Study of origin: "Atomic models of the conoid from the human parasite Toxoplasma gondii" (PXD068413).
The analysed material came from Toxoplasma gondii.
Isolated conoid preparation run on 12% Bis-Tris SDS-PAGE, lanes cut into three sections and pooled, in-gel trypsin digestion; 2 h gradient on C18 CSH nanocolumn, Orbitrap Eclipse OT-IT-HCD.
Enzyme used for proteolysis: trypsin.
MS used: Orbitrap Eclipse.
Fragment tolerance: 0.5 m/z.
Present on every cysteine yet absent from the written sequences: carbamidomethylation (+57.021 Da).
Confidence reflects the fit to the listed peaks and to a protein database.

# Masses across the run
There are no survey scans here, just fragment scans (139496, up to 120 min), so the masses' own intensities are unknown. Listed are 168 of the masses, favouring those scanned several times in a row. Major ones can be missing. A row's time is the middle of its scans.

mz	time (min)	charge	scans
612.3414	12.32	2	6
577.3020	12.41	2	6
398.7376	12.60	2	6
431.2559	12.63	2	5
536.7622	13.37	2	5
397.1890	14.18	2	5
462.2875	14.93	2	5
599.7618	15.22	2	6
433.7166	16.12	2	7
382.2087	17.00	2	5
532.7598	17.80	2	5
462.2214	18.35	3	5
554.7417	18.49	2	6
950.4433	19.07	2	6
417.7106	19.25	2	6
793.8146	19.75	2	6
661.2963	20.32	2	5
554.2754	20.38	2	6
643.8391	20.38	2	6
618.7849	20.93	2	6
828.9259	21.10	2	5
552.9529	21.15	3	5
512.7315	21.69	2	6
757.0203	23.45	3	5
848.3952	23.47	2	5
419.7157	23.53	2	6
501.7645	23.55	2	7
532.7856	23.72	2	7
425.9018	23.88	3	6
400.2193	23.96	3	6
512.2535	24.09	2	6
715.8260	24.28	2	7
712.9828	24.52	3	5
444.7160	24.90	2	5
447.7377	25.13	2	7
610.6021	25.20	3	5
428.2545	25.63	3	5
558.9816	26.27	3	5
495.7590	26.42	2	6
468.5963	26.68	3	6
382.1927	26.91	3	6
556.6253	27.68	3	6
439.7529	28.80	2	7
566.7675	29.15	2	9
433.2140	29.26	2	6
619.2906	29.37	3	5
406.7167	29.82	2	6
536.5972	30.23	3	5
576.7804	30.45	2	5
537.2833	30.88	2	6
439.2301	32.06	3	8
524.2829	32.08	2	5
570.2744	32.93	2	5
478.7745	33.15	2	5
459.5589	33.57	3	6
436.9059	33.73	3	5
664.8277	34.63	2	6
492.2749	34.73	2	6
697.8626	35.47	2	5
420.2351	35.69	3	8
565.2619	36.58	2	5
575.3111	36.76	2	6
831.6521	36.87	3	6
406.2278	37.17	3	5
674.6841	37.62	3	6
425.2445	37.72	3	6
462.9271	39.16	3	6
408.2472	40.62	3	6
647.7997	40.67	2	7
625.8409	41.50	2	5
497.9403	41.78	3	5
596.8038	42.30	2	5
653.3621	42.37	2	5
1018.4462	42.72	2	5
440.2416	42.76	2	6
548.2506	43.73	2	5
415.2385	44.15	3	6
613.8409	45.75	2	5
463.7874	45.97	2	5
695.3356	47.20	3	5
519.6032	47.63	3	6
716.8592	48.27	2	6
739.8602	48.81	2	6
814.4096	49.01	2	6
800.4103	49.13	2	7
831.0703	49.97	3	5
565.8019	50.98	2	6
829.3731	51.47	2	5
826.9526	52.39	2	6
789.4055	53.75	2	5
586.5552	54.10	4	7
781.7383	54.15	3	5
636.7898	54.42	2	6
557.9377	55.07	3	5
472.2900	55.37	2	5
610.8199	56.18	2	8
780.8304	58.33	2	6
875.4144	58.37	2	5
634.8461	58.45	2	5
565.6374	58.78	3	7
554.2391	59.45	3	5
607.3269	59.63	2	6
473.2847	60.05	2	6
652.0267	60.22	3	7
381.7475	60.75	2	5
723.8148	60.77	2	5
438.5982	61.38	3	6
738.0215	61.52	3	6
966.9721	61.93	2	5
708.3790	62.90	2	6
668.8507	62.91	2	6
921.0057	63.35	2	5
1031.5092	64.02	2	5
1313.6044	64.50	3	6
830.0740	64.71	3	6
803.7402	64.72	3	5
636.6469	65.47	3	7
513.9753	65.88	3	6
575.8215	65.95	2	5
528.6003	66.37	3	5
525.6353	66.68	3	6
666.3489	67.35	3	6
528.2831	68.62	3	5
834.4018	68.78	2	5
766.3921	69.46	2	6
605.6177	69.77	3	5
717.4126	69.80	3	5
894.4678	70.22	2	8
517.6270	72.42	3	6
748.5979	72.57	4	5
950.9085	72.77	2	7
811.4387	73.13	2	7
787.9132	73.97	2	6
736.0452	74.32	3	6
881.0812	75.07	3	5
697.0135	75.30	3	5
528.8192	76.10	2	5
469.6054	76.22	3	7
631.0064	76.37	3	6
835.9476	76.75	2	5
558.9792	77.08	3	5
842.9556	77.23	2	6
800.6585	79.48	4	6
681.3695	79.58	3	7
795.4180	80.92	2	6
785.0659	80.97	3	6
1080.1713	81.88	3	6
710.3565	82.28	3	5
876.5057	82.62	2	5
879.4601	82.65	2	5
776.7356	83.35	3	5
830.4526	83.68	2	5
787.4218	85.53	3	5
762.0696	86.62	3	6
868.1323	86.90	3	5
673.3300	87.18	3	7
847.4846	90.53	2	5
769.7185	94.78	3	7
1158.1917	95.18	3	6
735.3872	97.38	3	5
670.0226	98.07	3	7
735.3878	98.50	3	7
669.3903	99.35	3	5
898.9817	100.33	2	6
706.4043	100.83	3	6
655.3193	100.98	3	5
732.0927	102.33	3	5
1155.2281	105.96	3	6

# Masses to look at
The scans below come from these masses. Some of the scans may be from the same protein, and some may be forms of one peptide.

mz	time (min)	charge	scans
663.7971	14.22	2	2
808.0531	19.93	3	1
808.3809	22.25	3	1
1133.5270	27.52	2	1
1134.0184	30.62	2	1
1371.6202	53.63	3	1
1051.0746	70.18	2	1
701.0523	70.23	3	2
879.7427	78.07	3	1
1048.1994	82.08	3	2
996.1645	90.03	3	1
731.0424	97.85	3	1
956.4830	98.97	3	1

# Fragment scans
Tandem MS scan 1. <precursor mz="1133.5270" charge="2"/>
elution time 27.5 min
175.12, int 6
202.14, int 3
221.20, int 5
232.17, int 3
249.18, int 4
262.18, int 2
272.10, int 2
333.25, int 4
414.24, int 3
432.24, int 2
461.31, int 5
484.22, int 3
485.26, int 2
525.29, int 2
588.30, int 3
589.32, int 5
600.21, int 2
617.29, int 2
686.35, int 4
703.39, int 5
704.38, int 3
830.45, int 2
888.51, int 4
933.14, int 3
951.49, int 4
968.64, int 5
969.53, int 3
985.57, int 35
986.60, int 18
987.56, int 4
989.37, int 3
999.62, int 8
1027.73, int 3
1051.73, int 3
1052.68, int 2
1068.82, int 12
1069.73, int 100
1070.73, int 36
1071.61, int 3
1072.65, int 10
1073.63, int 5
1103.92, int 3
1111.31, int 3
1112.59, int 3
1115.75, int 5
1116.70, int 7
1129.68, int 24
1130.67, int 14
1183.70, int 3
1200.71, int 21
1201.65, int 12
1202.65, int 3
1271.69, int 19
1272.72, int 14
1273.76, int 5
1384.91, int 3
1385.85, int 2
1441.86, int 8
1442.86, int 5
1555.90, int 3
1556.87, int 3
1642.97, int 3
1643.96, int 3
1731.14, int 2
Best hit: TFNSSSSNGLAAGSPGQNQQTGR
How sure: almost certain
From: RNA helicase (TGRH88_045830, A0A7J6K0M8)
What each peak is:
175.12, int 6 "y1"
202.14, int 3 "unassigned"
221.20, int 5 "a2"
232.17, int 3 "y2"
249.18, int 4 "b2"
262.18, int 2 "unassigned"
272.10, int 2 "unassigned"
333.25, int 4 "y3"
414.24, int 3 "unassigned"
432.24, int 2 "b4-H2O"
461.31, int 5 "y4"
484.22, int 3 "unassigned"
485.26, int 2 "unassigned"
525.29, int 2 "unassigned"
588.30, int 3 "unassigned"
589.32, int 5 "y5"
600.21, int 2 "unassigned"
617.29, int 2 "unassigned"
686.35, int 4 "y6-NH3"
703.39, int 5 "y6"
704.38, int 3 "y6 M+1"
830.45, int 2 "unassigned"
888.51, int 4 "y8"
933.14, int 3 "unassigned"
951.49, int 4 "unassigned"
968.64, int 5 "y9-NH3"
969.53, int 3 "y9-NH3 M+1"
985.57, int 35 "y9"
986.60, int 18 "y9 M+1"
987.56, int 4 "unassigned"
989.37, int 3 "unassigned"
999.62, int 8 "unassigned"
1027.73, int 3 "unassigned"
1051.73, int 3 "unassigned"
1052.68, int 2 "unassigned"
1068.82, int 12 "unassigned"
1069.73, int 100 "unassigned"
1070.73, int 36 "unassigned"
1071.61, int 3 "unassigned"
1072.65, int 10 "y10"
1073.63, int 5 "y10 M+1"
1103.92, int 3 "unassigned"
1111.31, int 3 "unassigned"
1112.59, int 3 "y11-NH3"
1115.75, int 5 "unassigned"
1116.70, int 7 "unassigned"
1129.68, int 24 "y11"
1130.67, int 14 "y11 M+1"
1183.70, int 3 "y12-NH3"
1200.71, int 21 "y12"
1201.65, int 12 "y12 M+1"
1202.65, int 3 "unassigned"
1271.69, int 19 "y13"
1272.72, int 14 "y13 M+1"
1273.76, int 5 "unassigned"
1384.91, int 3 "y14"
1385.85, int 2 "y14 M+1"
1441.86, int 8 "y15"
1442.86, int 5 "y15 M+1"
1555.90, int 3 "y16"
1556.87, int 3 "y16 M+1"
1642.97, int 3 "y17"
1643.96, int 3 "y17 M+1"
1731.14, int 2 "unassigned"

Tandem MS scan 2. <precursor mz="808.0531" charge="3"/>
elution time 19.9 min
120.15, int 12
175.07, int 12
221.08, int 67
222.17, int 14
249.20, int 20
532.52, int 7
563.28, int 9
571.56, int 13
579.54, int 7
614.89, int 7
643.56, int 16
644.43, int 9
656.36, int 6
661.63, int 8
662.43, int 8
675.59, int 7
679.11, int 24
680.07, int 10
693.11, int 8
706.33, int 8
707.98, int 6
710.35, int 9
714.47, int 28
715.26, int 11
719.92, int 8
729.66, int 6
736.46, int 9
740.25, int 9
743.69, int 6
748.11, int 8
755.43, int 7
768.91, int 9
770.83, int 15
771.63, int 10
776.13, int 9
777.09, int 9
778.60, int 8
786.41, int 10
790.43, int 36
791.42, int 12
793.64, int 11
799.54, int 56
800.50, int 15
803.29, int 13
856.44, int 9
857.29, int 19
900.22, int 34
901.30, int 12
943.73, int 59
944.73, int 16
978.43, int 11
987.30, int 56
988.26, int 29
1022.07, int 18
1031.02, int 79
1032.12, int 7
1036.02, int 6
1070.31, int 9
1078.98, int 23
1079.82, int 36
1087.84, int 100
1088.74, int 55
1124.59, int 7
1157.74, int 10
Best hit: TFNSSSSNGLAAGSPGQNQQTGRR
How sure: almost certain
From: RNA helicase (TGRH88_045830, A0A7J6K0M8)
What each peak is:
120.15, int 12 "imm. F"
175.07, int 12 "y1"
221.08, int 67 "a2"
222.17, int 14 "unassigned"
249.20, int 20 "b2"
532.52, int 7 "unassigned"
563.28, int 9 "unassigned"
571.56, int 13 "y17^3 or y10^2"
579.54, int 7 "unassigned"
614.89, int 7 "y11^2"
643.56, int 16 "y12^2"
644.43, int 9 "unassigned"
656.36, int 6 "unassigned"
661.63, int 8 "unassigned"
662.43, int 8 "unassigned"
675.59, int 7 "unassigned"
679.11, int 24 "y13^2"
680.07, int 10 "unassigned"
693.11, int 8 "unassigned"
706.33, int 8 "unassigned"
707.98, int 6 "unassigned"
710.35, int 9 "unassigned"
714.47, int 28 "y14^2"
715.26, int 11 "unassigned"
719.92, int 8 "unassigned"
729.66, int 6 "unassigned"
736.46, int 9 "unassigned"
740.25, int 9 "unassigned"
743.69, int 6 "unassigned"
748.11, int 8 "unassigned"
755.43, int 7 "unassigned"
768.91, int 9 "unassigned"
770.83, int 15 "y15^2"
771.63, int 10 "unassigned"
776.13, int 9 "unassigned"
777.09, int 9 "unassigned"
778.60, int 8 "unassigned"
786.41, int 10 "unassigned"
790.43, int 36 "y16-H2O^2"
791.42, int 12 "unassigned"
793.64, int 11 "unassigned"
799.54, int 56 "y16^2"
800.50, int 15 "unassigned"
803.29, int 13 "unassigned"
856.44, int 9 "y17^2"
857.29, int 19 "unassigned"
900.22, int 34 "y18^2"
901.30, int 12 "unassigned"
943.73, int 59 "y19^2"
944.73, int 16 "unassigned"
978.43, int 11 "unassigned"
987.30, int 56 "y20^2 or y8"
988.26, int 29 "unassigned"
1022.07, int 18 "unassigned"
1031.02, int 79 "unassigned"
1032.12, int 7 "unassigned"
1036.02, int 6 "unassigned"
1070.31, int 9 "unassigned"
1078.98, int 23 "unassigned"
1079.82, int 36 "unassigned"
1087.84, int 100 "y22^2"
1088.74, int 55 "unassigned"
1124.59, int 7 "unassigned"
1157.74, int 10 "unassigned"

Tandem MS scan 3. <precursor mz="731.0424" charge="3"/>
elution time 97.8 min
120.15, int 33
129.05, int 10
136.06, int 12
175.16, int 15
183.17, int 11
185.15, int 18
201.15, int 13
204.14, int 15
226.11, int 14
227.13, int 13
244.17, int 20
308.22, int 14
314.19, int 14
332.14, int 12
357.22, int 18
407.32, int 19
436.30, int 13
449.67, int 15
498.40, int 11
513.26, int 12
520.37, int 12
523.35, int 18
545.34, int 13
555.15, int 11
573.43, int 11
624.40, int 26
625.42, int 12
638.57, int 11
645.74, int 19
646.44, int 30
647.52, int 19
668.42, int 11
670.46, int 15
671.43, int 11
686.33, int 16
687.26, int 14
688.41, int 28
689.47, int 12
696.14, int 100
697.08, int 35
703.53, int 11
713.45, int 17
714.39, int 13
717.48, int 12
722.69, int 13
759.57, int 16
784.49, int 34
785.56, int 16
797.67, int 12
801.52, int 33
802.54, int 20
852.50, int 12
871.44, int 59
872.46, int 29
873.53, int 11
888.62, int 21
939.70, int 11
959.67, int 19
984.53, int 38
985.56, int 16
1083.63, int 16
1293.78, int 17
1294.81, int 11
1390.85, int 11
Best hit: QDIPSFLPPLVLSCTSSSSR
How sure: almost certain
From: RNA helicase (TGRH88_045830, A0A7J6K0M8)
What each peak is:
120.15, int 33 "imm. F"
129.05, int 10 "unassigned"
136.06, int 12 "unassigned"
175.16, int 15 "y1"
183.17, int 11 "unassigned"
185.15, int 18 "unassigned"
201.15, int 13 "unassigned"
204.14, int 15 "unassigned"
226.11, int 14 "b2-H2O"
227.13, int 13 "unassigned"
244.17, int 20 "b2"
308.22, int 14 "unassigned"
314.19, int 14 "unassigned"
332.14, int 12 "unassigned"
357.22, int 18 "b3"
407.32, int 19 "unassigned"
436.30, int 13 "y4"
449.67, int 15 "unassigned"
498.40, int 11 "unassigned"
513.26, int 12 "unassigned"
520.37, int 12 "unassigned"
523.35, int 18 "y5"
545.34, int 13 "unassigned"
555.15, int 11 "b10^2"
573.43, int 11 "unassigned"
624.40, int 26 "y6"
625.42, int 12 "y6 M+1"
638.57, int 11 "y12-H2O^2"
645.74, int 19 "unassigned"
646.44, int 30 "unassigned"
647.52, int 19 "unassigned"
668.42, int 11 "unassigned"
670.46, int 15 "b6-H2O"
671.43, int 11 "unassigned"
686.33, int 16 "unassigned"
687.26, int 14 "unassigned"
688.41, int 28 "b6"
689.47, int 12 "b6 M+1"
696.14, int 100 "y13^2"
697.08, int 35 "unassigned"
703.53, int 11 "unassigned"
713.45, int 17 "unassigned"
714.39, int 13 "unassigned"
717.48, int 12 "unassigned"
722.69, int 13 "unassigned"
759.57, int 16 "unassigned"
784.49, int 34 "y7 or b14^2"
785.56, int 16 "unassigned"
797.67, int 12 "unassigned"
801.52, int 33 "b7"
802.54, int 20 "b7 M+1"
852.50, int 12 "unassigned"
871.44, int 59 "y8"
872.46, int 29 "y8 M+1"
873.53, int 11 "unassigned"
888.62, int 21 "unassigned"
939.70, int 11 "unassigned"
959.67, int 19 "unassigned"
984.53, int 38 "y9"
985.56, int 16 "y9 M+1"
1083.63, int 16 "y10"
1293.78, int 17 "y12"
1294.81, int 11 "y12 M+1"
1390.85, int 11 "y13"

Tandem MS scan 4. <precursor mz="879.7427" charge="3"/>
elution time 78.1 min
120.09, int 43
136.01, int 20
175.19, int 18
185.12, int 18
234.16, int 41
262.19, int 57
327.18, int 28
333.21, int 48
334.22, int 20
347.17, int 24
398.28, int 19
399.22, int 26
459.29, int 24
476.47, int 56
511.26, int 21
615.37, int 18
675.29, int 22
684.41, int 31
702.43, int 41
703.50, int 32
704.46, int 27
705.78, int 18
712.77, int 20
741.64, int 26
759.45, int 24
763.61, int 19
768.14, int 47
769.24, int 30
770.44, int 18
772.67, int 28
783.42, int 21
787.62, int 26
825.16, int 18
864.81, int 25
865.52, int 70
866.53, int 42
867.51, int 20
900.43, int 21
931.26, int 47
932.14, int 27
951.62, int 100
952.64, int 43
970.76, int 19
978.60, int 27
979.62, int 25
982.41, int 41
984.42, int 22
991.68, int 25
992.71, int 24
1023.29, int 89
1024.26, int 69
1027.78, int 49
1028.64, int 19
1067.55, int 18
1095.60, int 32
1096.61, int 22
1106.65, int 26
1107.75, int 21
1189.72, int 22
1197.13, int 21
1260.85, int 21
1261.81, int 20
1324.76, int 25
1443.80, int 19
Best hit: KADM[Oxidation]IEDYLVDDDFPAVSIHGDR
How sure: almost certain
From: RNA helicase (TGRH88_045830, A0A7J6K0M8)
What each peak is:
120.09, int 43 "imm. F"
136.01, int 20 "imm. Y"
175.19, int 18 "y1"
185.12, int 18 "unassigned"
234.16, int 41 "unassigned"
262.19, int 57 "unassigned"
327.18, int 28 "unassigned"
333.21, int 48 "unassigned"
334.22, int 20 "unassigned"
347.17, int 24 "y3"
398.28, int 19 "unassigned"
399.22, int 26 "unassigned"
459.29, int 24 "unassigned"
476.47, int 56 "y9^2"
511.26, int 21 "unassigned"
615.37, int 18 "unassigned"
675.29, int 22 "unassigned"
684.41, int 31 "y6"
702.43, int 41 "unassigned"
703.50, int 32 "unassigned"
704.46, int 27 "unassigned"
705.78, int 18 "unassigned"
712.77, int 20 "b12^2"
741.64, int 26 "unassigned"
759.45, int 24 "unassigned"
763.61, int 19 "unassigned"
768.14, int 47 "unassigned"
769.24, int 30 "unassigned"
770.44, int 18 "unassigned"
772.67, int 28 "unassigned"
783.42, int 21 "y7"
787.62, int 26 "unassigned"
825.16, int 18 "unassigned"
864.81, int 25 "unassigned"
865.52, int 70 "unassigned"
866.53, int 42 "unassigned"
867.51, int 20 "unassigned"
900.43, int 21 "unassigned"
931.26, int 47 "unassigned"
932.14, int 27 "unassigned"
951.62, int 100 "y9"
952.64, int 43 "y9 M+1"
970.76, int 19 "unassigned"
978.60, int 27 "unassigned"
979.62, int 25 "unassigned"
982.41, int 41 "b8"
984.42, int 22 "unassigned"
991.68, int 25 "unassigned"
992.71, int 24 "unassigned"
1023.29, int 89 "unassigned"
1024.26, int 69 "unassigned"
1027.78, int 49 "unassigned"
1028.64, int 19 "unassigned"
1067.55, int 18 "a9"
1095.60, int 32 "b9"
1096.61, int 22 "b9 M+1"
1106.65, int 26 "unassigned"
1107.75, int 21 "unassigned"
1189.72, int 22 "unassigned"
1197.13, int 21 "unassigned"
1260.85, int 21 "unassigned"
1261.81, int 20 "unassigned"
1324.76, int 25 "unassigned"
1443.80, int 19 "y13"

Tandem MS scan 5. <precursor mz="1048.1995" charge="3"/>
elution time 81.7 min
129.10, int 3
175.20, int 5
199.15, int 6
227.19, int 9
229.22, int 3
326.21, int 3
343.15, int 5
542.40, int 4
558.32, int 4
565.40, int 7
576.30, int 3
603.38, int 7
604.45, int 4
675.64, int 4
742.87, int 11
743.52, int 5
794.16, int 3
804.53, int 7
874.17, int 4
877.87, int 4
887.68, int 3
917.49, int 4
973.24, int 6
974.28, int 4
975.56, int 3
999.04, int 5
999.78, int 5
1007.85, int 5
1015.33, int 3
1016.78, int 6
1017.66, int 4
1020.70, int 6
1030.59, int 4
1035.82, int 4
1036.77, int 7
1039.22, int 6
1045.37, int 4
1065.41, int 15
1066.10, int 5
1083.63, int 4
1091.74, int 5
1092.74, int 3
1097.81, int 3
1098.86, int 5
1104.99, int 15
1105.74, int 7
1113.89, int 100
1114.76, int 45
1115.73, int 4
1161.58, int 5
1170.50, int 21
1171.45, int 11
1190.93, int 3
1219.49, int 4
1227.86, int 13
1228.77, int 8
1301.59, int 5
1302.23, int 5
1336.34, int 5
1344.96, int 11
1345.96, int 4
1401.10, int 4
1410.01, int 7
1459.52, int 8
Best hit: LIVESFDLPPSPTPQTAGYPSLGGDSGAGRR
How sure: almost certain
From: RNA helicase (TGRH88_045830, A0A7J6K0M8)
What each peak is:
129.10, int 3 "unassigned"
175.20, int 5 "y1"
199.15, int 6 "a2"
227.19, int 9 "b2"
229.22, int 3 "unassigned"
326.21, int 3 "b3"
343.15, int 5 "unassigned"
542.40, int 4 "b5"
558.32, int 4 "unassigned"
565.40, int 7 "y12^2"
576.30, int 3 "unassigned"
603.38, int 7 "y6"
604.45, int 4 "unassigned"
675.64, int 4 "unassigned"
742.87, int 11 "y23^3"
743.52, int 5 "unassigned"
794.16, int 3 "unassigned"
804.53, int 7 "b7"
874.17, int 4 "y18^2"
877.87, int 4 "unassigned"
887.68, int 3 "unassigned"
917.49, int 4 "b8"
973.24, int 6 "unassigned"
974.28, int 4 "unassigned"
975.56, int 3 "unassigned"
999.04, int 5 "unassigned"
999.78, int 5 "unassigned"
1007.85, int 5 "unassigned"
1015.33, int 3 "unassigned"
1016.78, int 6 "y21^2"
1017.66, int 4 "unassigned"
1020.70, int 6 "unassigned"
1030.59, int 4 "unassigned"
1035.82, int 4 "unassigned"
1036.77, int 7 "unassigned"
1039.22, int 6 "unassigned"
1045.37, int 4 "unassigned"
1065.41, int 15 "y22^2"
1066.10, int 5 "unassigned"
1083.63, int 4 "unassigned"
1091.74, int 5 "unassigned"
1092.74, int 3 "unassigned"
1097.81, int 3 "unassigned"
1098.86, int 5 "unassigned"
1104.99, int 15 "y23-H2O^2 or y23-NH3^2"
1105.74, int 7 "unassigned"
1113.89, int 100 "y23^2"
1114.76, int 45 "unassigned"
1115.73, int 4 "unassigned"
1161.58, int 5 "unassigned"
1170.50, int 21 "y24^2"
1171.45, int 11 "unassigned"
1190.93, int 3 "unassigned"
1219.49, int 4 "unassigned"
1227.86, int 13 "y25^2"
1228.77, int 8 "unassigned"
1301.59, int 5 "unassigned"
1302.23, int 5 "unassigned"
1336.34, int 5 "unassigned"
1344.96, int 11 "y27^2"
1345.96, int 4 "unassigned"
1401.10, int 4 "unassigned"
1410.01, int 7 "unassigned"
1459.52, int 8 "unassigned"

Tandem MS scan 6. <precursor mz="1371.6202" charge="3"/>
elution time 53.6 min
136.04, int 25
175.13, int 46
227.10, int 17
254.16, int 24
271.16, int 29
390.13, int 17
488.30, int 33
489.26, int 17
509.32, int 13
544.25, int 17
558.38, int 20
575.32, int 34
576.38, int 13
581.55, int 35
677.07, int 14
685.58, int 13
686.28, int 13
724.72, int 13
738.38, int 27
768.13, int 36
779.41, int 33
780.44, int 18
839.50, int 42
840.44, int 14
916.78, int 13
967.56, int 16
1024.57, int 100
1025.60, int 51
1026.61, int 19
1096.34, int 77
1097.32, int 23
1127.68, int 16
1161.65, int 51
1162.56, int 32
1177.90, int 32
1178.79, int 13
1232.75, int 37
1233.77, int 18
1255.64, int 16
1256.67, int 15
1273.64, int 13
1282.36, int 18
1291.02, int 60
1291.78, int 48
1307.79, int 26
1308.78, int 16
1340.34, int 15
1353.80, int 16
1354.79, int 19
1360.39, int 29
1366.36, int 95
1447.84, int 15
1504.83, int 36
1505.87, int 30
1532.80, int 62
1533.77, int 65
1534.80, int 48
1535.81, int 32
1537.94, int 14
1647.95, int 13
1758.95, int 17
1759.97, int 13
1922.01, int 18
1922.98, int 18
Best hit: NRPPAQDNFSGAGGYPEYPSSSNALSSQAHGQTYSPTDR as its M+1 isotope
How sure: highly likely
From: RNA helicase (TGRH88_045830, A0A7J6K0M8)
What each peak is:
136.04, int 25 "unassigned"
175.13, int 46 "y1"
227.10, int 17 "unassigned"
254.16, int 24 "b2-NH3"
271.16, int 29 "b2"
390.13, int 17 "b7^2"
488.30, int 33 "y4"
489.26, int 17 "unassigned"
509.32, int 13 "unassigned"
544.25, int 17 "unassigned"
558.38, int 20 "y5-NH3"
575.32, int 34 "y5"
576.38, int 13 "y5 M+1"
581.55, int 35 "y10^2"
677.07, int 14 "unassigned"
685.58, int 13 "b14^2"
686.28, int 13 "unassigned"
724.72, int 13 "unassigned"
738.38, int 27 "y6"
768.13, int 36 "y14^2"
779.41, int 33 "b7"
780.44, int 18 "b7 M+1"
839.50, int 42 "y7"
840.44, int 14 "y7 M+1"
916.78, int 13 "unassigned"
967.56, int 16 "y8"
1024.57, int 100 "y9"
1025.60, int 51 "y9 M+1"
1026.61, int 19 "unassigned"
1096.34, int 77 "y21^2"
1097.32, int 23 "unassigned"
1127.68, int 16 "b10"
1161.65, int 51 "y10"
1162.56, int 32 "y10 M+1"
1177.90, int 32 "y22^2"
1178.79, int 13 "unassigned"
1232.75, int 37 "y11"
1233.77, int 18 "y11 M+1"
1255.64, int 16 "b12"
1256.67, int 15 "b12 M+1"
1273.64, int 13 "unassigned"
1282.36, int 18 "unassigned"
1291.02, int 60 "y24^2"
1291.78, int 48 "unassigned"
1307.79, int 26 "unassigned"
1308.78, int 16 "unassigned"
1340.34, int 15 "unassigned"
1353.80, int 16 "unassigned"
1354.79, int 19 "unassigned"
1360.39, int 29 "unassigned"
1366.36, int 95 "unassigned"
1447.84, int 15 "y13"
1504.83, int 36 "unassigned"
1505.87, int 30 "unassigned"
1532.80, int 62 "b15"
1533.77, int 65 "b15 M+1"
1534.80, int 48 "y14"
1535.81, int 32 "y14 M+1"
1537.94, int 14 "unassigned"
1647.95, int 13 "y15"
1758.95, int 17 "b17"
1759.97, int 13 "b17 M+1"
1922.01, int 18 "unassigned"
1922.98, int 18 "unassigned"

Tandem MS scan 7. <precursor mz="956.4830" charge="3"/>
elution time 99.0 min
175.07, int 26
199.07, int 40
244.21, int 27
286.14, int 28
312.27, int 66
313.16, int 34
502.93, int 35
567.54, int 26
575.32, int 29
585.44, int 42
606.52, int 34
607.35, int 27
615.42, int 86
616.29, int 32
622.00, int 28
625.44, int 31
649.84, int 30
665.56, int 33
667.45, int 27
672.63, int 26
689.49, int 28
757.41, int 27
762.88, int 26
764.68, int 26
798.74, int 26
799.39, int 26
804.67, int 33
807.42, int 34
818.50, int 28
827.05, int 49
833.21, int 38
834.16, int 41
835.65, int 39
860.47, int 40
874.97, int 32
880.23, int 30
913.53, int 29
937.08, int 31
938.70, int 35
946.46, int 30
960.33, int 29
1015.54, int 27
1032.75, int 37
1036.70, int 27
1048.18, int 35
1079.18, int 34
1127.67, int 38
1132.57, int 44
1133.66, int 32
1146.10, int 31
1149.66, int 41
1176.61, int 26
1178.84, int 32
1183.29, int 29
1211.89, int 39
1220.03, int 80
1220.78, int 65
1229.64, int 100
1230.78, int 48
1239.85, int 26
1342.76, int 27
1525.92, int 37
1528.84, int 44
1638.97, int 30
Best hit: GLDISNVTHVINFDLPTNIDDYVHR
How sure: highly likely
From: RNA helicase (TGRH88_045830, A0A7J6K0M8)
What each peak is:
175.07, int 26 "y1"
199.07, int 40 "unassigned"
244.21, int 27 "unassigned"
286.14, int 28 "b3"
312.27, int 66 "y2"
313.16, int 34 "unassigned"
502.93, int 35 "unassigned"
567.54, int 26 "unassigned"
575.32, int 29 "b11^2"
585.44, int 42 "unassigned"
606.52, int 34 "unassigned"
607.35, int 27 "unassigned"
615.42, int 86 "y10^2"
616.29, int 32 "unassigned"
622.00, int 28 "unassigned"
625.44, int 31 "unassigned"
649.84, int 30 "unassigned"
665.56, int 33 "unassigned"
667.45, int 27 "unassigned"
672.63, int 26 "unassigned"
689.49, int 28 "y5"
757.41, int 27 "unassigned"
762.88, int 26 "unassigned"
764.68, int 26 "unassigned"
798.74, int 26 "unassigned"
799.39, int 26 "unassigned"
804.67, int 33 "unassigned"
807.42, int 34 "unassigned"
818.50, int 28 "unassigned"
827.05, int 49 "unassigned"
833.21, int 38 "unassigned"
834.16, int 41 "unassigned"
835.65, int 39 "unassigned"
860.47, int 40 "unassigned"
874.97, int 32 "unassigned"
880.23, int 30 "unassigned"
913.53, int 29 "unassigned"
937.08, int 31 "unassigned"
938.70, int 35 "unassigned"
946.46, int 30 "unassigned"
960.33, int 29 "unassigned"
1015.54, int 27 "unassigned"
1032.75, int 37 "b19^2"
1036.70, int 27 "b10"
1048.18, int 35 "unassigned"
1079.18, int 34 "unassigned"
1127.67, int 38 "unassigned"
1132.57, int 44 "y9"
1133.66, int 32 "y9 M+1"
1146.10, int 31 "unassigned"
1149.66, int 41 "b11"
1176.61, int 26 "unassigned"
1178.84, int 32 "unassigned"
1183.29, int 29 "unassigned"
1211.89, int 39 "unassigned"
1220.03, int 80 "unassigned"
1220.78, int 65 "unassigned"
1229.64, int 100 "y10"
1230.78, int 48 "y10 M+1"
1239.85, int 26 "unassigned"
1342.76, int 27 "y11"
1525.92, int 37 "b14"
1528.84, int 44 "unassigned"
1638.97, int 30 "b15"

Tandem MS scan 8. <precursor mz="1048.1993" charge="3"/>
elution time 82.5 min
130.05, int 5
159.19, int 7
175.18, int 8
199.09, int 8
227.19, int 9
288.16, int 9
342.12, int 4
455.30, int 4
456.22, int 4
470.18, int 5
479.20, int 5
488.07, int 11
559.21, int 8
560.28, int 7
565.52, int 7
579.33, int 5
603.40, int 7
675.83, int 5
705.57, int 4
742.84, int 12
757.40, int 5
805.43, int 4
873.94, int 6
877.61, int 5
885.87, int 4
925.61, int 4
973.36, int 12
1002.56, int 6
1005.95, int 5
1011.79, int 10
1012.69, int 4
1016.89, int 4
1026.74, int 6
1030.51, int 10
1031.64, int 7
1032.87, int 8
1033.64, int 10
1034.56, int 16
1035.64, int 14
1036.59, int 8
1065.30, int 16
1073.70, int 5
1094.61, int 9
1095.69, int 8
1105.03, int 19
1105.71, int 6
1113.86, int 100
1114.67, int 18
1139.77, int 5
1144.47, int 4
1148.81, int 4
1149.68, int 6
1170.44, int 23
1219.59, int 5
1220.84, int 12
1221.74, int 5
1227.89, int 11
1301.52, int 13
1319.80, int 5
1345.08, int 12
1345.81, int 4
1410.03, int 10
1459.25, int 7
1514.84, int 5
Same precursor as scan 5. Recurring here: scan 5's y12^2, y18^2, y22^2, y23^2, y23^3, y24^2, y25^2 and y27^2.
Best hit: LIVESFDLPPSPTPQTAGYPSLGGDSGAGRR
How sure: almost certain
From: RNA helicase (TGRH88_045830, A0A7J6K0M8)
What each peak is:
130.05, int 5 "unassigned"
159.19, int 7 "unassigned"
175.18, int 8 "y1"
199.09, int 8 "a2"
227.19, int 9 "b2"
288.16, int 9 "unassigned"
342.12, int 4 "unassigned"
455.30, int 4 "b4"
456.22, int 4 "unassigned"
470.18, int 5 "unassigned"
479.20, int 5 "unassigned"
488.07, int 11 "unassigned"
559.21, int 8 "unassigned"
560.28, int 7 "unassigned"
565.52, int 7 "y12^2"
579.33, int 5 "unassigned"
603.40, int 7 "y6"
675.83, int 5 "unassigned"
705.57, int 4 "unassigned"
742.84, int 12 "y23^3"
757.40, int 5 "y8-H2O"
805.43, int 4 "unassigned"
873.94, int 6 "y18^2"
877.61, int 5 "unassigned"
885.87, int 4 "unassigned"
925.61, int 4 "unassigned"
973.36, int 12 "y20^2"
1002.56, int 6 "unassigned"
1005.95, int 5 "unassigned"
1011.79, int 10 "unassigned"
1012.69, int 4 "unassigned"
1016.89, int 4 "unassigned"
1026.74, int 6 "unassigned"
1030.51, int 10 "unassigned"
1031.64, int 7 "unassigned"
1032.87, int 8 "unassigned"
1033.64, int 10 "unassigned"
1034.56, int 16 "unassigned"
1035.64, int 14 "unassigned"
1036.59, int 8 "unassigned"
1065.30, int 16 "y22^2"
1073.70, int 5 "unassigned"
1094.61, int 9 "unassigned"
1095.69, int 8 "unassigned"
1105.03, int 19 "y23-NH3^2 or y23-H2O^2"
1105.71, int 6 "unassigned"
1113.86, int 100 "y23^2"
1114.67, int 18 "unassigned"
1139.77, int 5 "unassigned"
1144.47, int 4 "unassigned"
1148.81, int 4 "unassigned"
1149.68, int 6 "unassigned"
1170.44, int 23 "y24^2"
1219.59, int 5 "unassigned"
1220.84, int 12 "unassigned"
1221.74, int 5 "unassigned"
1227.89, int 11 "y25^2"
1301.52, int 13 "y26^2"
1319.80, int 5 "unassigned"
1345.08, int 12 "y27^2"
1345.81, int 4 "unassigned"
1410.03, int 10 "unassigned"
1459.25, int 7 "unassigned"
1514.84, int 5 "unassigned"

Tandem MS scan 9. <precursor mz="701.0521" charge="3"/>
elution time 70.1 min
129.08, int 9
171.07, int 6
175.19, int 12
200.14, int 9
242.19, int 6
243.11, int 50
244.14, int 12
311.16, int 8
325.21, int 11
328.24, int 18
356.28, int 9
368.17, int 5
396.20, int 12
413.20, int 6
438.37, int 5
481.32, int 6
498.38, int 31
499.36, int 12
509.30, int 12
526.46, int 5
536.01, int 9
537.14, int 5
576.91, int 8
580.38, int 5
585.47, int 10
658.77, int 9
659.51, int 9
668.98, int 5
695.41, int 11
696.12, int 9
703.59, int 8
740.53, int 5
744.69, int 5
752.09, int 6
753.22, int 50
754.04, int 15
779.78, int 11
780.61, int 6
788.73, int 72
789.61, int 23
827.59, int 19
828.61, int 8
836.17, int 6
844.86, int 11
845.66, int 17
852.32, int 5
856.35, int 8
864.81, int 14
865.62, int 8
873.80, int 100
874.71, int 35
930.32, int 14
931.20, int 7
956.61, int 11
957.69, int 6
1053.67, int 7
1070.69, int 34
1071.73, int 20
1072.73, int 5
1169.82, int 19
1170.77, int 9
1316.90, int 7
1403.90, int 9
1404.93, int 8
Best hit: AGNLGLATSFVNESNKPILR
How sure: almost certain
From: RNA helicase (TGRH88_045830, A0A7J6K0M8)
What each peak is:
129.08, int 9 "b2"
171.07, int 6 "unassigned"
175.19, int 12 "y1"
200.14, int 9 "unassigned"
242.19, int 6 "unassigned"
243.11, int 50 "b3"
244.14, int 12 "unassigned"
311.16, int 8 "unassigned"
325.21, int 11 "unassigned"
328.24, int 18 "a4"
356.28, int 9 "b4"
368.17, int 5 "unassigned"
396.20, int 12 "b5-NH3"
413.20, int 6 "b5"
438.37, int 5 "unassigned"
481.32, int 6 "y4-NH3"
498.38, int 31 "y4"
499.36, int 12 "y4 M+1"
509.30, int 12 "b6-NH3"
526.46, int 5 "b6"
536.01, int 9 "y9^2"
537.14, int 5 "unassigned"
576.91, int 8 "unassigned"
580.38, int 5 "b7-NH3"
585.47, int 10 "y10^2"
658.77, int 9 "y18^3 or y11^2"
659.51, int 9 "unassigned"
668.98, int 5 "unassigned"
695.41, int 11 "parent-H2O^3"
696.12, int 9 "unassigned"
703.59, int 8 "unassigned"
740.53, int 5 "y6"
744.69, int 5 "unassigned"
752.09, int 6 "unassigned"
753.22, int 50 "y13^2"
754.04, int 15 "unassigned"
779.78, int 11 "unassigned"
780.61, int 6 "unassigned"
788.73, int 72 "y14^2"
789.61, int 23 "unassigned"
827.59, int 19 "y7"
828.61, int 8 "y7 M+1"
836.17, int 6 "y15-H2O^2"
844.86, int 11 "y15^2"
845.66, int 17 "unassigned"
852.32, int 5 "unassigned"
856.35, int 8 "unassigned"
864.81, int 14 "unassigned"
865.62, int 8 "unassigned"
873.80, int 100 "y16^2"
874.71, int 35 "unassigned"
930.32, int 14 "y17^2"
931.20, int 7 "unassigned"
956.61, int 11 "y8"
957.69, int 6 "y8 M+1"
1053.67, int 7 "y9-NH3"
1070.69, int 34 "y9"
1071.73, int 20 "y9 M+1"
1072.73, int 5 "unassigned"
1169.82, int 19 "y10"
1170.77, int 9 "y10 M+1"
1316.90, int 7 "y11"
1403.90, int 9 "y12"
1404.93, int 8 "y12 M+1"

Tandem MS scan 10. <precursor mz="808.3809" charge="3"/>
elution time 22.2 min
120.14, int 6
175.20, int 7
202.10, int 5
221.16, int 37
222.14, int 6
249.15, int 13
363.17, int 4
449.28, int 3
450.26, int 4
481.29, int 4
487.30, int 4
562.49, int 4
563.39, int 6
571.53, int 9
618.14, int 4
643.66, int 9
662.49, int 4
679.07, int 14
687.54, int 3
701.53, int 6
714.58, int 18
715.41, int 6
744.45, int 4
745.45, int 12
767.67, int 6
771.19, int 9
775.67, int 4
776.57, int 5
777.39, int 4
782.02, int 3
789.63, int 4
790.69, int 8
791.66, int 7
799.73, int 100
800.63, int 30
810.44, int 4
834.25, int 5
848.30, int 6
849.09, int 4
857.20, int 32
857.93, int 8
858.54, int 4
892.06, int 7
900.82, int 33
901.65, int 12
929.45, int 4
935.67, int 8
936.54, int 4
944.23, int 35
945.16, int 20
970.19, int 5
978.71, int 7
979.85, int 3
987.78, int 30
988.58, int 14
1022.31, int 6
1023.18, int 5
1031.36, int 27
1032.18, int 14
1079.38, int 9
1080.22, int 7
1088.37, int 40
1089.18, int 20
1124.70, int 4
Against scan 2, this peptide measures about 0.98 Da heavier. The peaks in common include that scan's b2, y1, y12^2, y13^2, y15^2 and y16^2.
Best hit: TFNSSSSNGLAAGSPGQN[Deamidated]QQTGRR
How sure: about even
Alternatives: TFNSSSSN[Deamidated]GLAAGSPGQNQQTGRR [less likely]; TFNSSSSNGLAAGSPGQNQQ[Deamidated]TGRR [less likely]; TFNSSSSNGLAAGSPGQ[Deamidated]NQQTGRR [less likely]
Too few site-determining ions to place the modification firmly.
From: RNA helicase (TGRH88_045830, A0A7J6K0M8)
What each peak is (best match):
120.14, int 6 "imm. F"
175.20, int 7 "y1"
202.10, int 5 "unassigned"
221.16, int 37 "a2"
222.14, int 6 "unassigned"
249.15, int 13 "b2"
363.17, int 4 "b3"
449.28, int 3 "unassigned"
450.26, int 4 "b4"
481.29, int 4 "unassigned"
487.30, int 4 "unassigned"
562.49, int 4 "unassigned"
563.39, int 6 "unassigned"
571.53, int 9 "unassigned"
618.14, int 4 "unassigned"
643.66, int 9 "y12^2"
662.49, int 4 "unassigned"
679.07, int 14 "y13^2"
687.54, int 3 "unassigned"
701.53, int 6 "unassigned"
714.58, int 18 "unassigned"
715.41, int 6 "unassigned"
744.45, int 4 "unassigned"
745.45, int 12 "y6"
767.67, int 6 "unassigned"
771.19, int 9 "y15^2"
775.67, int 4 "unassigned"
776.57, int 5 "unassigned"
777.39, int 4 "unassigned"
782.02, int 3 "unassigned"
789.63, int 4 "unassigned"
790.69, int 8 "unassigned"
791.66, int 7 "unassigned"
799.73, int 100 "y16^2"
800.63, int 30 "unassigned"
810.44, int 4 "unassigned"
834.25, int 5 "unassigned"
848.30, int 6 "unassigned"
849.09, int 4 "unassigned"
857.20, int 32 "y17^2"
857.93, int 8 "unassigned"
858.54, int 4 "unassigned"
892.06, int 7 "unassigned"
900.82, int 33 "y18^2"
901.65, int 12 "unassigned"
929.45, int 4 "unassigned"
935.67, int 8 "unassigned"
936.54, int 4 "unassigned"
944.23, int 35 "y19^2"
945.16, int 20 "unassigned"
970.19, int 5 "unassigned"
978.71, int 7 "unassigned"
979.85, int 3 "unassigned"
987.78, int 30 "y20^2"
988.58, int 14 "unassigned"
1022.31, int 6 "unassigned"
1023.18, int 5 "unassigned"
1031.36, int 27 "y21^2"
1032.18, int 14 "unassigned"
1079.38, int 9 "y22-H2O^2 or y22-NH3^2"
1080.22, int 7 "unassigned"
1088.37, int 40 "y22^2"
1089.18, int 20 "unassigned"
1124.70, int 4 "unassigned"

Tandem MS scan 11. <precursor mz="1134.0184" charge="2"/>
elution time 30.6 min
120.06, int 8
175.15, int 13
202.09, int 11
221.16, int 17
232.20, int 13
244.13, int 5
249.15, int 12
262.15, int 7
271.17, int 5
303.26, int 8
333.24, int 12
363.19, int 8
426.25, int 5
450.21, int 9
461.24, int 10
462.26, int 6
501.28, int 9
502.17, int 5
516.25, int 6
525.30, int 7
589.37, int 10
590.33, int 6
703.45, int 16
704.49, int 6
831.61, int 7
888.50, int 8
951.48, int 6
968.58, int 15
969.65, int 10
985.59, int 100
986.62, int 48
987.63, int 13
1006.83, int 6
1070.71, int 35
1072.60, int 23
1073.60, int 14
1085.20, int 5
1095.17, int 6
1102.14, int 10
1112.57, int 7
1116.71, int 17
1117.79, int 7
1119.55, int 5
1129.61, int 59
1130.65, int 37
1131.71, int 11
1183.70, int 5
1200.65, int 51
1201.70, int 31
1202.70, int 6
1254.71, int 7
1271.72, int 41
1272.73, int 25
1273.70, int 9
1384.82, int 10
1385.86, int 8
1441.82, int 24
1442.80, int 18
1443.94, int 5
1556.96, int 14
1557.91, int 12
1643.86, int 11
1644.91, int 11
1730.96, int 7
Relative to scan 1, the neutral mass is about 0.98 Da heavier. The peaks in common include scan 1's y8, y9, y10, y11, y12, y13, y14 and y15.
Best hit: TFNSSSSN[Deamidated]GLAAGSPGQNQQTGR
How sure: highly likely
From: RNA helicase (TGRH88_045830, A0A7J6K0M8)
What each peak is:
120.06, int 8 "imm. F"
175.15, int 13 "y1"
202.09, int 11 "unassigned"
221.16, int 17 "a2"
232.20, int 13 "y2"
244.13, int 5 "unassigned"
249.15, int 12 "b2"
262.15, int 7 "unassigned"
271.17, int 5 "unassigned"
303.26, int 8 "unassigned"
333.24, int 12 "y3"
363.19, int 8 "b3"
426.25, int 5 "unassigned"
450.21, int 9 "b4"
461.24, int 10 "y4"
462.26, int 6 "unassigned"
501.28, int 9 "unassigned"
502.17, int 5 "unassigned"
516.25, int 6 "unassigned"
525.30, int 7 "unassigned"
589.37, int 10 "y5"
590.33, int 6 "unassigned"
703.45, int 16 "y6"
704.49, int 6 "y6 M+1"
831.61, int 7 "y7"
888.50, int 8 "y8"
951.48, int 6 "unassigned"
968.58, int 15 "y9-NH3 or a10"
969.65, int 10 "unassigned"
985.59, int 100 "y9"
986.62, int 48 "y9 M+1"
987.63, int 13 "unassigned"
1006.83, int 6 "unassigned"
1070.71, int 35 "unassigned"
1072.60, int 23 "y10"
1073.60, int 14 "y10 M+1"
1085.20, int 5 "unassigned"
1095.17, int 6 "unassigned"
1102.14, int 10 "unassigned"
1112.57, int 7 "y11-NH3"
1116.71, int 17 "unassigned"
1117.79, int 7 "unassigned"
1119.55, int 5 "unassigned"
1129.61, int 59 "y11"
1130.65, int 37 "y11 M+1"
1131.71, int 11 "unassigned"
1183.70, int 5 "y12-NH3"
1200.65, int 51 "y12"
1201.70, int 31 "y12 M+1"
1202.70, int 6 "unassigned"
1254.71, int 7 "unassigned"
1271.72, int 41 "y13"
1272.73, int 25 "y13 M+1"
1273.70, int 9 "unassigned"
1384.82, int 10 "y14"
1385.86, int 8 "y14 M+1"
1441.82, int 24 "y15"
1442.80, int 18 "y15 M+1"
1443.94, int 5 "unassigned"
1556.96, int 14 "y16"
1557.91, int 12 "y16 M+1"
1643.86, int 11 "y17"
1644.91, int 11 "y17 M+1"
1730.96, int 7 "y18"

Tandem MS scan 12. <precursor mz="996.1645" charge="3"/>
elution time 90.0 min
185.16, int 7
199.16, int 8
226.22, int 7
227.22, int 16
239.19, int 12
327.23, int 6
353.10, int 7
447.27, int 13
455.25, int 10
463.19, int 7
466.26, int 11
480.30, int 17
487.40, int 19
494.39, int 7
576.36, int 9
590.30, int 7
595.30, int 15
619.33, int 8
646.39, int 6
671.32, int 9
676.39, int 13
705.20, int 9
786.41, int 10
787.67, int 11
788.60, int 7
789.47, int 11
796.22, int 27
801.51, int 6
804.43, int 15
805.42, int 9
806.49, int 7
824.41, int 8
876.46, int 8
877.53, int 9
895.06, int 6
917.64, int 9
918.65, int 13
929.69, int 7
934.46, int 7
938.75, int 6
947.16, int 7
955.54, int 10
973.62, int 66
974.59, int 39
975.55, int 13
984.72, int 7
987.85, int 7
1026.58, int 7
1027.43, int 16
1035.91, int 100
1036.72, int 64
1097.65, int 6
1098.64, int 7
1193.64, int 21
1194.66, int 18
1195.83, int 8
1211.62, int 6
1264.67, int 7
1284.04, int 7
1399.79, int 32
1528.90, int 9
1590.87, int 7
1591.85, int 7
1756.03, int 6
Compared with scan 8, the neutral mass is about 156.10 Da lighter. The peaks in common include that scan's b2 and b4. Shifted by that mass, divided by the ion's charge: scan 8's y6 to 447.27 (y5 here), y12^2 to 487.40 (y11^2 here), y18^2 to 796.22 (y17^2 here), y20^2 to 895.06 (y19^2 here), y23^2 to 1035.91 (y22^2 here).
Best hit: LIVESFDLPPSPTPQTAGYPSLGGDSGAGR
How sure: almost certain
From: RNA helicase (TGRH88_045830, A0A7J6K0M8)
What each peak is:
185.16, int 7 "unassigned"
199.16, int 8 "a2"
226.22, int 7 "unassigned"
227.22, int 16 "b2"
239.19, int 12 "unassigned"
327.23, int 6 "unassigned"
353.10, int 7 "unassigned"
447.27, int 13 "y5"
455.25, int 10 "b4"
463.19, int 7 "unassigned"
466.26, int 11 "unassigned"
480.30, int 17 "unassigned"
487.40, int 19 "y11^2"
494.39, int 7 "unassigned"
576.36, int 9 "unassigned"
590.30, int 7 "unassigned"
595.30, int 15 "unassigned"
619.33, int 8 "y7"
646.39, int 6 "unassigned"
671.32, int 9 "unassigned"
676.39, int 13 "y8"
705.20, int 9 "unassigned"
786.41, int 10 "b7-H2O"
787.67, int 11 "unassigned"
788.60, int 7 "unassigned"
789.47, int 11 "y9"
796.22, int 27 "y17^2"
801.51, int 6 "unassigned"
804.43, int 15 "b7"
805.42, int 9 "b7 M+1"
806.49, int 7 "unassigned"
824.41, int 8 "unassigned"
876.46, int 8 "y10"
877.53, int 9 "unassigned"
895.06, int 6 "y19^2"
917.64, int 9 "b8"
918.65, int 13 "unassigned"
929.69, int 7 "y20-H2O^2"
934.46, int 7 "unassigned"
938.75, int 6 "y20^2"
947.16, int 7 "unassigned"
955.54, int 10 "y11-H2O"
973.62, int 66 "y11"
974.59, int 39 "y11 M+1"
975.55, int 13 "unassigned"
984.72, int 7 "unassigned"
987.85, int 7 "unassigned"
1026.58, int 7 "y22-H2O^2"
1027.43, int 16 "unassigned"
1035.91, int 100 "y22^2"
1036.72, int 64 "unassigned"
1097.65, int 6 "unassigned"
1098.64, int 7 "unassigned"
1193.64, int 21 "y13"
1194.66, int 18 "y13 M+1"
1195.83, int 8 "unassigned"
1211.62, int 6 "unassigned"
1264.67, int 7 "y14"
1284.04, int 7 "unassigned"
1399.79, int 32 "unassigned"
1528.90, int 9 "unassigned"
1590.87, int 7 "y17"
1591.85, int 7 "y17 M+1"
1756.03, int 6 "unassigned"

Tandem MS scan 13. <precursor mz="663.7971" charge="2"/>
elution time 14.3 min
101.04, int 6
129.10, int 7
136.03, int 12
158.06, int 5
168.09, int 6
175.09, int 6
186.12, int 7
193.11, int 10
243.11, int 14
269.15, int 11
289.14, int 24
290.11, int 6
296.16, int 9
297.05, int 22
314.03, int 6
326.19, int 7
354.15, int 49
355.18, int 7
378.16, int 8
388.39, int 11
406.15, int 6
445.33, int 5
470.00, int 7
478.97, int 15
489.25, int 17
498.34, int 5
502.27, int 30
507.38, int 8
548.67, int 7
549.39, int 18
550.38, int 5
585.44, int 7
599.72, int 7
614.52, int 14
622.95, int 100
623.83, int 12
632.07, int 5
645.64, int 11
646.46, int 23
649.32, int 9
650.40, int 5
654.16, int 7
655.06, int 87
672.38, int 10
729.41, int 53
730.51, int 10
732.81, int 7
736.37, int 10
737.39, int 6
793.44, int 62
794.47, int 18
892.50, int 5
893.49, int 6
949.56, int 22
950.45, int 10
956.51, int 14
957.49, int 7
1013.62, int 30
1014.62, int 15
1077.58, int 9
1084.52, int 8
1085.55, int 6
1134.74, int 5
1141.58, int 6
Best hit: QGGAGYGSM[Oxidation]GGVGGR
How sure: almost certain
From: RNA helicase (TGRH88_045830, A0A7J6K0M8)
What each peak is:
101.04, int 6 "a1"
129.10, int 7 "unassigned"
136.03, int 12 "imm. Y"
158.06, int 5 "unassigned"
168.09, int 6 "b2-H2O"
175.09, int 6 "y1"
186.12, int 7 "b2"
193.11, int 10 "unassigned"
243.11, int 14 "b3"
269.15, int 11 "unassigned"
289.14, int 24 "y3"
290.11, int 6 "unassigned"
296.16, int 9 "b4-H2O"
297.05, int 22 "b4-NH3"
314.03, int 6 "b4"
326.19, int 7 "unassigned"
354.15, int 49 "b5-NH3"
355.18, int 7 "b5-NH3 M+1"
378.16, int 8 "unassigned"
388.39, int 11 "y4"
406.15, int 6 "unassigned"
445.33, int 5 "y5"
470.00, int 7 "unassigned"
478.97, int 15 "y10^2"
489.25, int 17 "unassigned"
498.34, int 5 "unassigned"
502.27, int 30 "y6"
507.38, int 8 "y11^2"
548.67, int 7 "unassigned"
549.39, int 18 "unassigned"
550.38, int 5 "unassigned"
585.44, int 7 "unassigned"
599.72, int 7 "unassigned"
614.52, int 14 "unassigned"
622.95, int 100 "unassigned"
623.83, int 12 "unassigned"
632.07, int 5 "unassigned"
645.64, int 11 "unassigned"
646.46, int 23 "unassigned"
649.32, int 9 "y7"
650.40, int 5 "unassigned"
654.16, int 7 "unassigned"
655.06, int 87 "parent-H2O^2"
672.38, int 10 "unassigned"
729.41, int 53 "unassigned"
730.51, int 10 "unassigned"
732.81, int 7 "unassigned"
736.37, int 10 "y8"
737.39, int 6 "y8 M+1"
793.44, int 62 "y9"
794.47, int 18 "y9 M+1"
892.50, int 5 "unassigned"
893.49, int 6 "unassigned"
949.56, int 22 "unassigned"
950.45, int 10 "unassigned"
956.51, int 14 "y10"
957.49, int 7 "y10 M+1"
1013.62, int 30 "y11"
1014.62, int 15 "y11 M+1"
1077.58, int 9 "b13-H2O"
1084.52, int 8 "y12"
1085.55, int 6 "y12 M+1"
1134.74, int 5 "unassigned"
1141.58, int 6 "y13"

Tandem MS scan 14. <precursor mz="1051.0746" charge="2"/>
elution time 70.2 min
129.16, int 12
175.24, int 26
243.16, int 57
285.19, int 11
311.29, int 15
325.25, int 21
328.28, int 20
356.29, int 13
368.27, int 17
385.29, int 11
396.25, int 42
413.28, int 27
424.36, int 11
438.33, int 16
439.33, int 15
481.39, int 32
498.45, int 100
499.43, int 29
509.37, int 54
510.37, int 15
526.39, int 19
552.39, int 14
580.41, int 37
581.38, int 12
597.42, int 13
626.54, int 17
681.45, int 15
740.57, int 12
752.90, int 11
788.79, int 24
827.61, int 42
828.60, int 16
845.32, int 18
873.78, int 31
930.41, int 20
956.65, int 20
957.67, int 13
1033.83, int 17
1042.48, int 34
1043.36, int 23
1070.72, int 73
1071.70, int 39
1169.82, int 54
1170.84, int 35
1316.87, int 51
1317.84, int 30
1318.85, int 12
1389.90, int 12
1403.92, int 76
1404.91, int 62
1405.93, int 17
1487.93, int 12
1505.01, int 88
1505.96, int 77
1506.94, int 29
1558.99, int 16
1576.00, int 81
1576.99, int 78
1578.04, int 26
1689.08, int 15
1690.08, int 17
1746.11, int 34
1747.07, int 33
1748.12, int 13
The same neutral mass as scan 9, at another charge and at about the same time. Recurring here: that scan's y9, y10, y11, y12, y14^2, y15^2, y16^2 and y17^2.
Best hit: AGNLGLATSFVNESNKPILR
How sure: almost certain
From: RNA helicase (TGRH88_045830, A0A7J6K0M8)
What each peak is:
129.16, int 12 "b2"
175.24, int 26 "y1"
243.16, int 57 "b3"
285.19, int 11 "unassigned"
311.29, int 15 "unassigned"
325.25, int 21 "unassigned"
328.28, int 20 "a4"
356.29, int 13 "b4"
368.27, int 17 "unassigned"
385.29, int 11 "a5"
396.25, int 42 "b5-NH3"
413.28, int 27 "b5"
424.36, int 11 "unassigned"
438.33, int 16 "unassigned"
439.33, int 15 "unassigned"
481.39, int 32 "unassigned"
498.45, int 100 "y4"
499.43, int 29 "y4 M+1"
509.37, int 54 "b6-NH3"
510.37, int 15 "b6-NH3 M+1"
526.39, int 19 "b6"
552.39, int 14 "unassigned"
580.41, int 37 "b7-NH3"
581.38, int 12 "b7-NH3 M+1"
597.42, int 13 "b7"
626.54, int 17 "y5"
681.45, int 15 "b8-NH3"
740.57, int 12 "y6"
752.90, int 11 "unassigned"
788.79, int 24 "y14^2"
827.61, int 42 "y7"
828.60, int 16 "y7 M+1"
845.32, int 18 "y15^2"
873.78, int 31 "y16^2"
930.41, int 20 "y17^2"
956.65, int 20 "y8"
957.67, int 13 "y8 M+1"
1033.83, int 17 "unassigned"
1042.48, int 34 "parent-H2O^2"
1043.36, int 23 "unassigned"
1070.72, int 73 "y9"
1071.70, int 39 "y9 M+1"
1169.82, int 54 "y10"
1170.84, int 35 "y10 M+1"
1316.87, int 51 "y11"
1317.84, int 30 "y11 M+1"
1318.85, int 12 "unassigned"
1389.90, int 12 "unassigned"
1403.92, int 76 "y12"
1404.91, int 62 "y12 M+1"
1405.93, int 17 "unassigned"
1487.93, int 12 "y13-NH3"
1505.01, int 88 "y13"
1505.96, int 77 "y13 M+1"
1506.94, int 29 "unassigned"
1558.99, int 16 "y14-NH3"
1576.00, int 81 "y14"
1576.99, int 78 "y14 M+1"
1578.04, int 26 "unassigned"
1689.08, int 15 "y15"
1690.08, int 17 "y15 M+1"
1746.11, int 34 "y16"
1747.07, int 33 "y16 M+1"
1748.12, int 13 "unassigned"

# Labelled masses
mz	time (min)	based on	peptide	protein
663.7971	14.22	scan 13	QGGAGYGSM[Oxidation]GGVGGR	RNA helicase (A0A7J6K0M8)
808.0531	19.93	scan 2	TFNSSSSNGLAAGSPGQNQQTGRR	RNA helicase (A0A7J6K0M8)
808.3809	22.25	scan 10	TFNSSSSNGLAAGSPGQN[Deamidated]QQTGRR (site uncertain)	RNA helicase (A0A7J6K0M8)
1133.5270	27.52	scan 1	TFNSSSSNGLAAGSPGQNQQTGR	RNA helicase (A0A7J6K0M8)
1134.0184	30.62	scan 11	TFNSSSSN[Deamidated]GLAAGSPGQNQQTGR	RNA helicase (A0A7J6K0M8)
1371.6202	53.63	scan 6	NRPPAQDNFSGAGGYPEYPSSSNALSSQAHGQTYSPTDR as its M+1 isotope	RNA helicase (A0A7J6K0M8)
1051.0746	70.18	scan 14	AGNLGLATSFVNESNKPILR	RNA helicase (A0A7J6K0M8)
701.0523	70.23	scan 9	AGNLGLATSFVNESNKPILR	RNA helicase (A0A7J6K0M8)
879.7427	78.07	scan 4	KADM[Oxidation]IEDYLVDDDFPAVSIHGDR	RNA helicase (A0A7J6K0M8)
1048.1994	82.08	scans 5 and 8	LIVESFDLPPSPTPQTAGYPSLGGDSGAGRR	RNA helicase (A0A7J6K0M8)
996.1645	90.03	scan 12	LIVESFDLPPSPTPQTAGYPSLGGDSGAGR	RNA helicase (A0A7J6K0M8)
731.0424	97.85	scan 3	QDIPSFLPPLVLSCTSSSSR	RNA helicase (A0A7J6K0M8)
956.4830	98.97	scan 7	GLDISNVTHVINFDLPTNIDDYVHR	RNA helicase (A0A7J6K0M8)

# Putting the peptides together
- Scans 1, 2, 3, 4, 5, 6, 7, 8, 9, 10, 11, 12, 13 and 14: 10 peptides of RNA helicase (TGRH88_045830, A0A7J6K0M8). These scans cover residues 38-100, 414-444, 523-545, 574-598, 605-624, 635-654 and 675-689 of its 734 residues.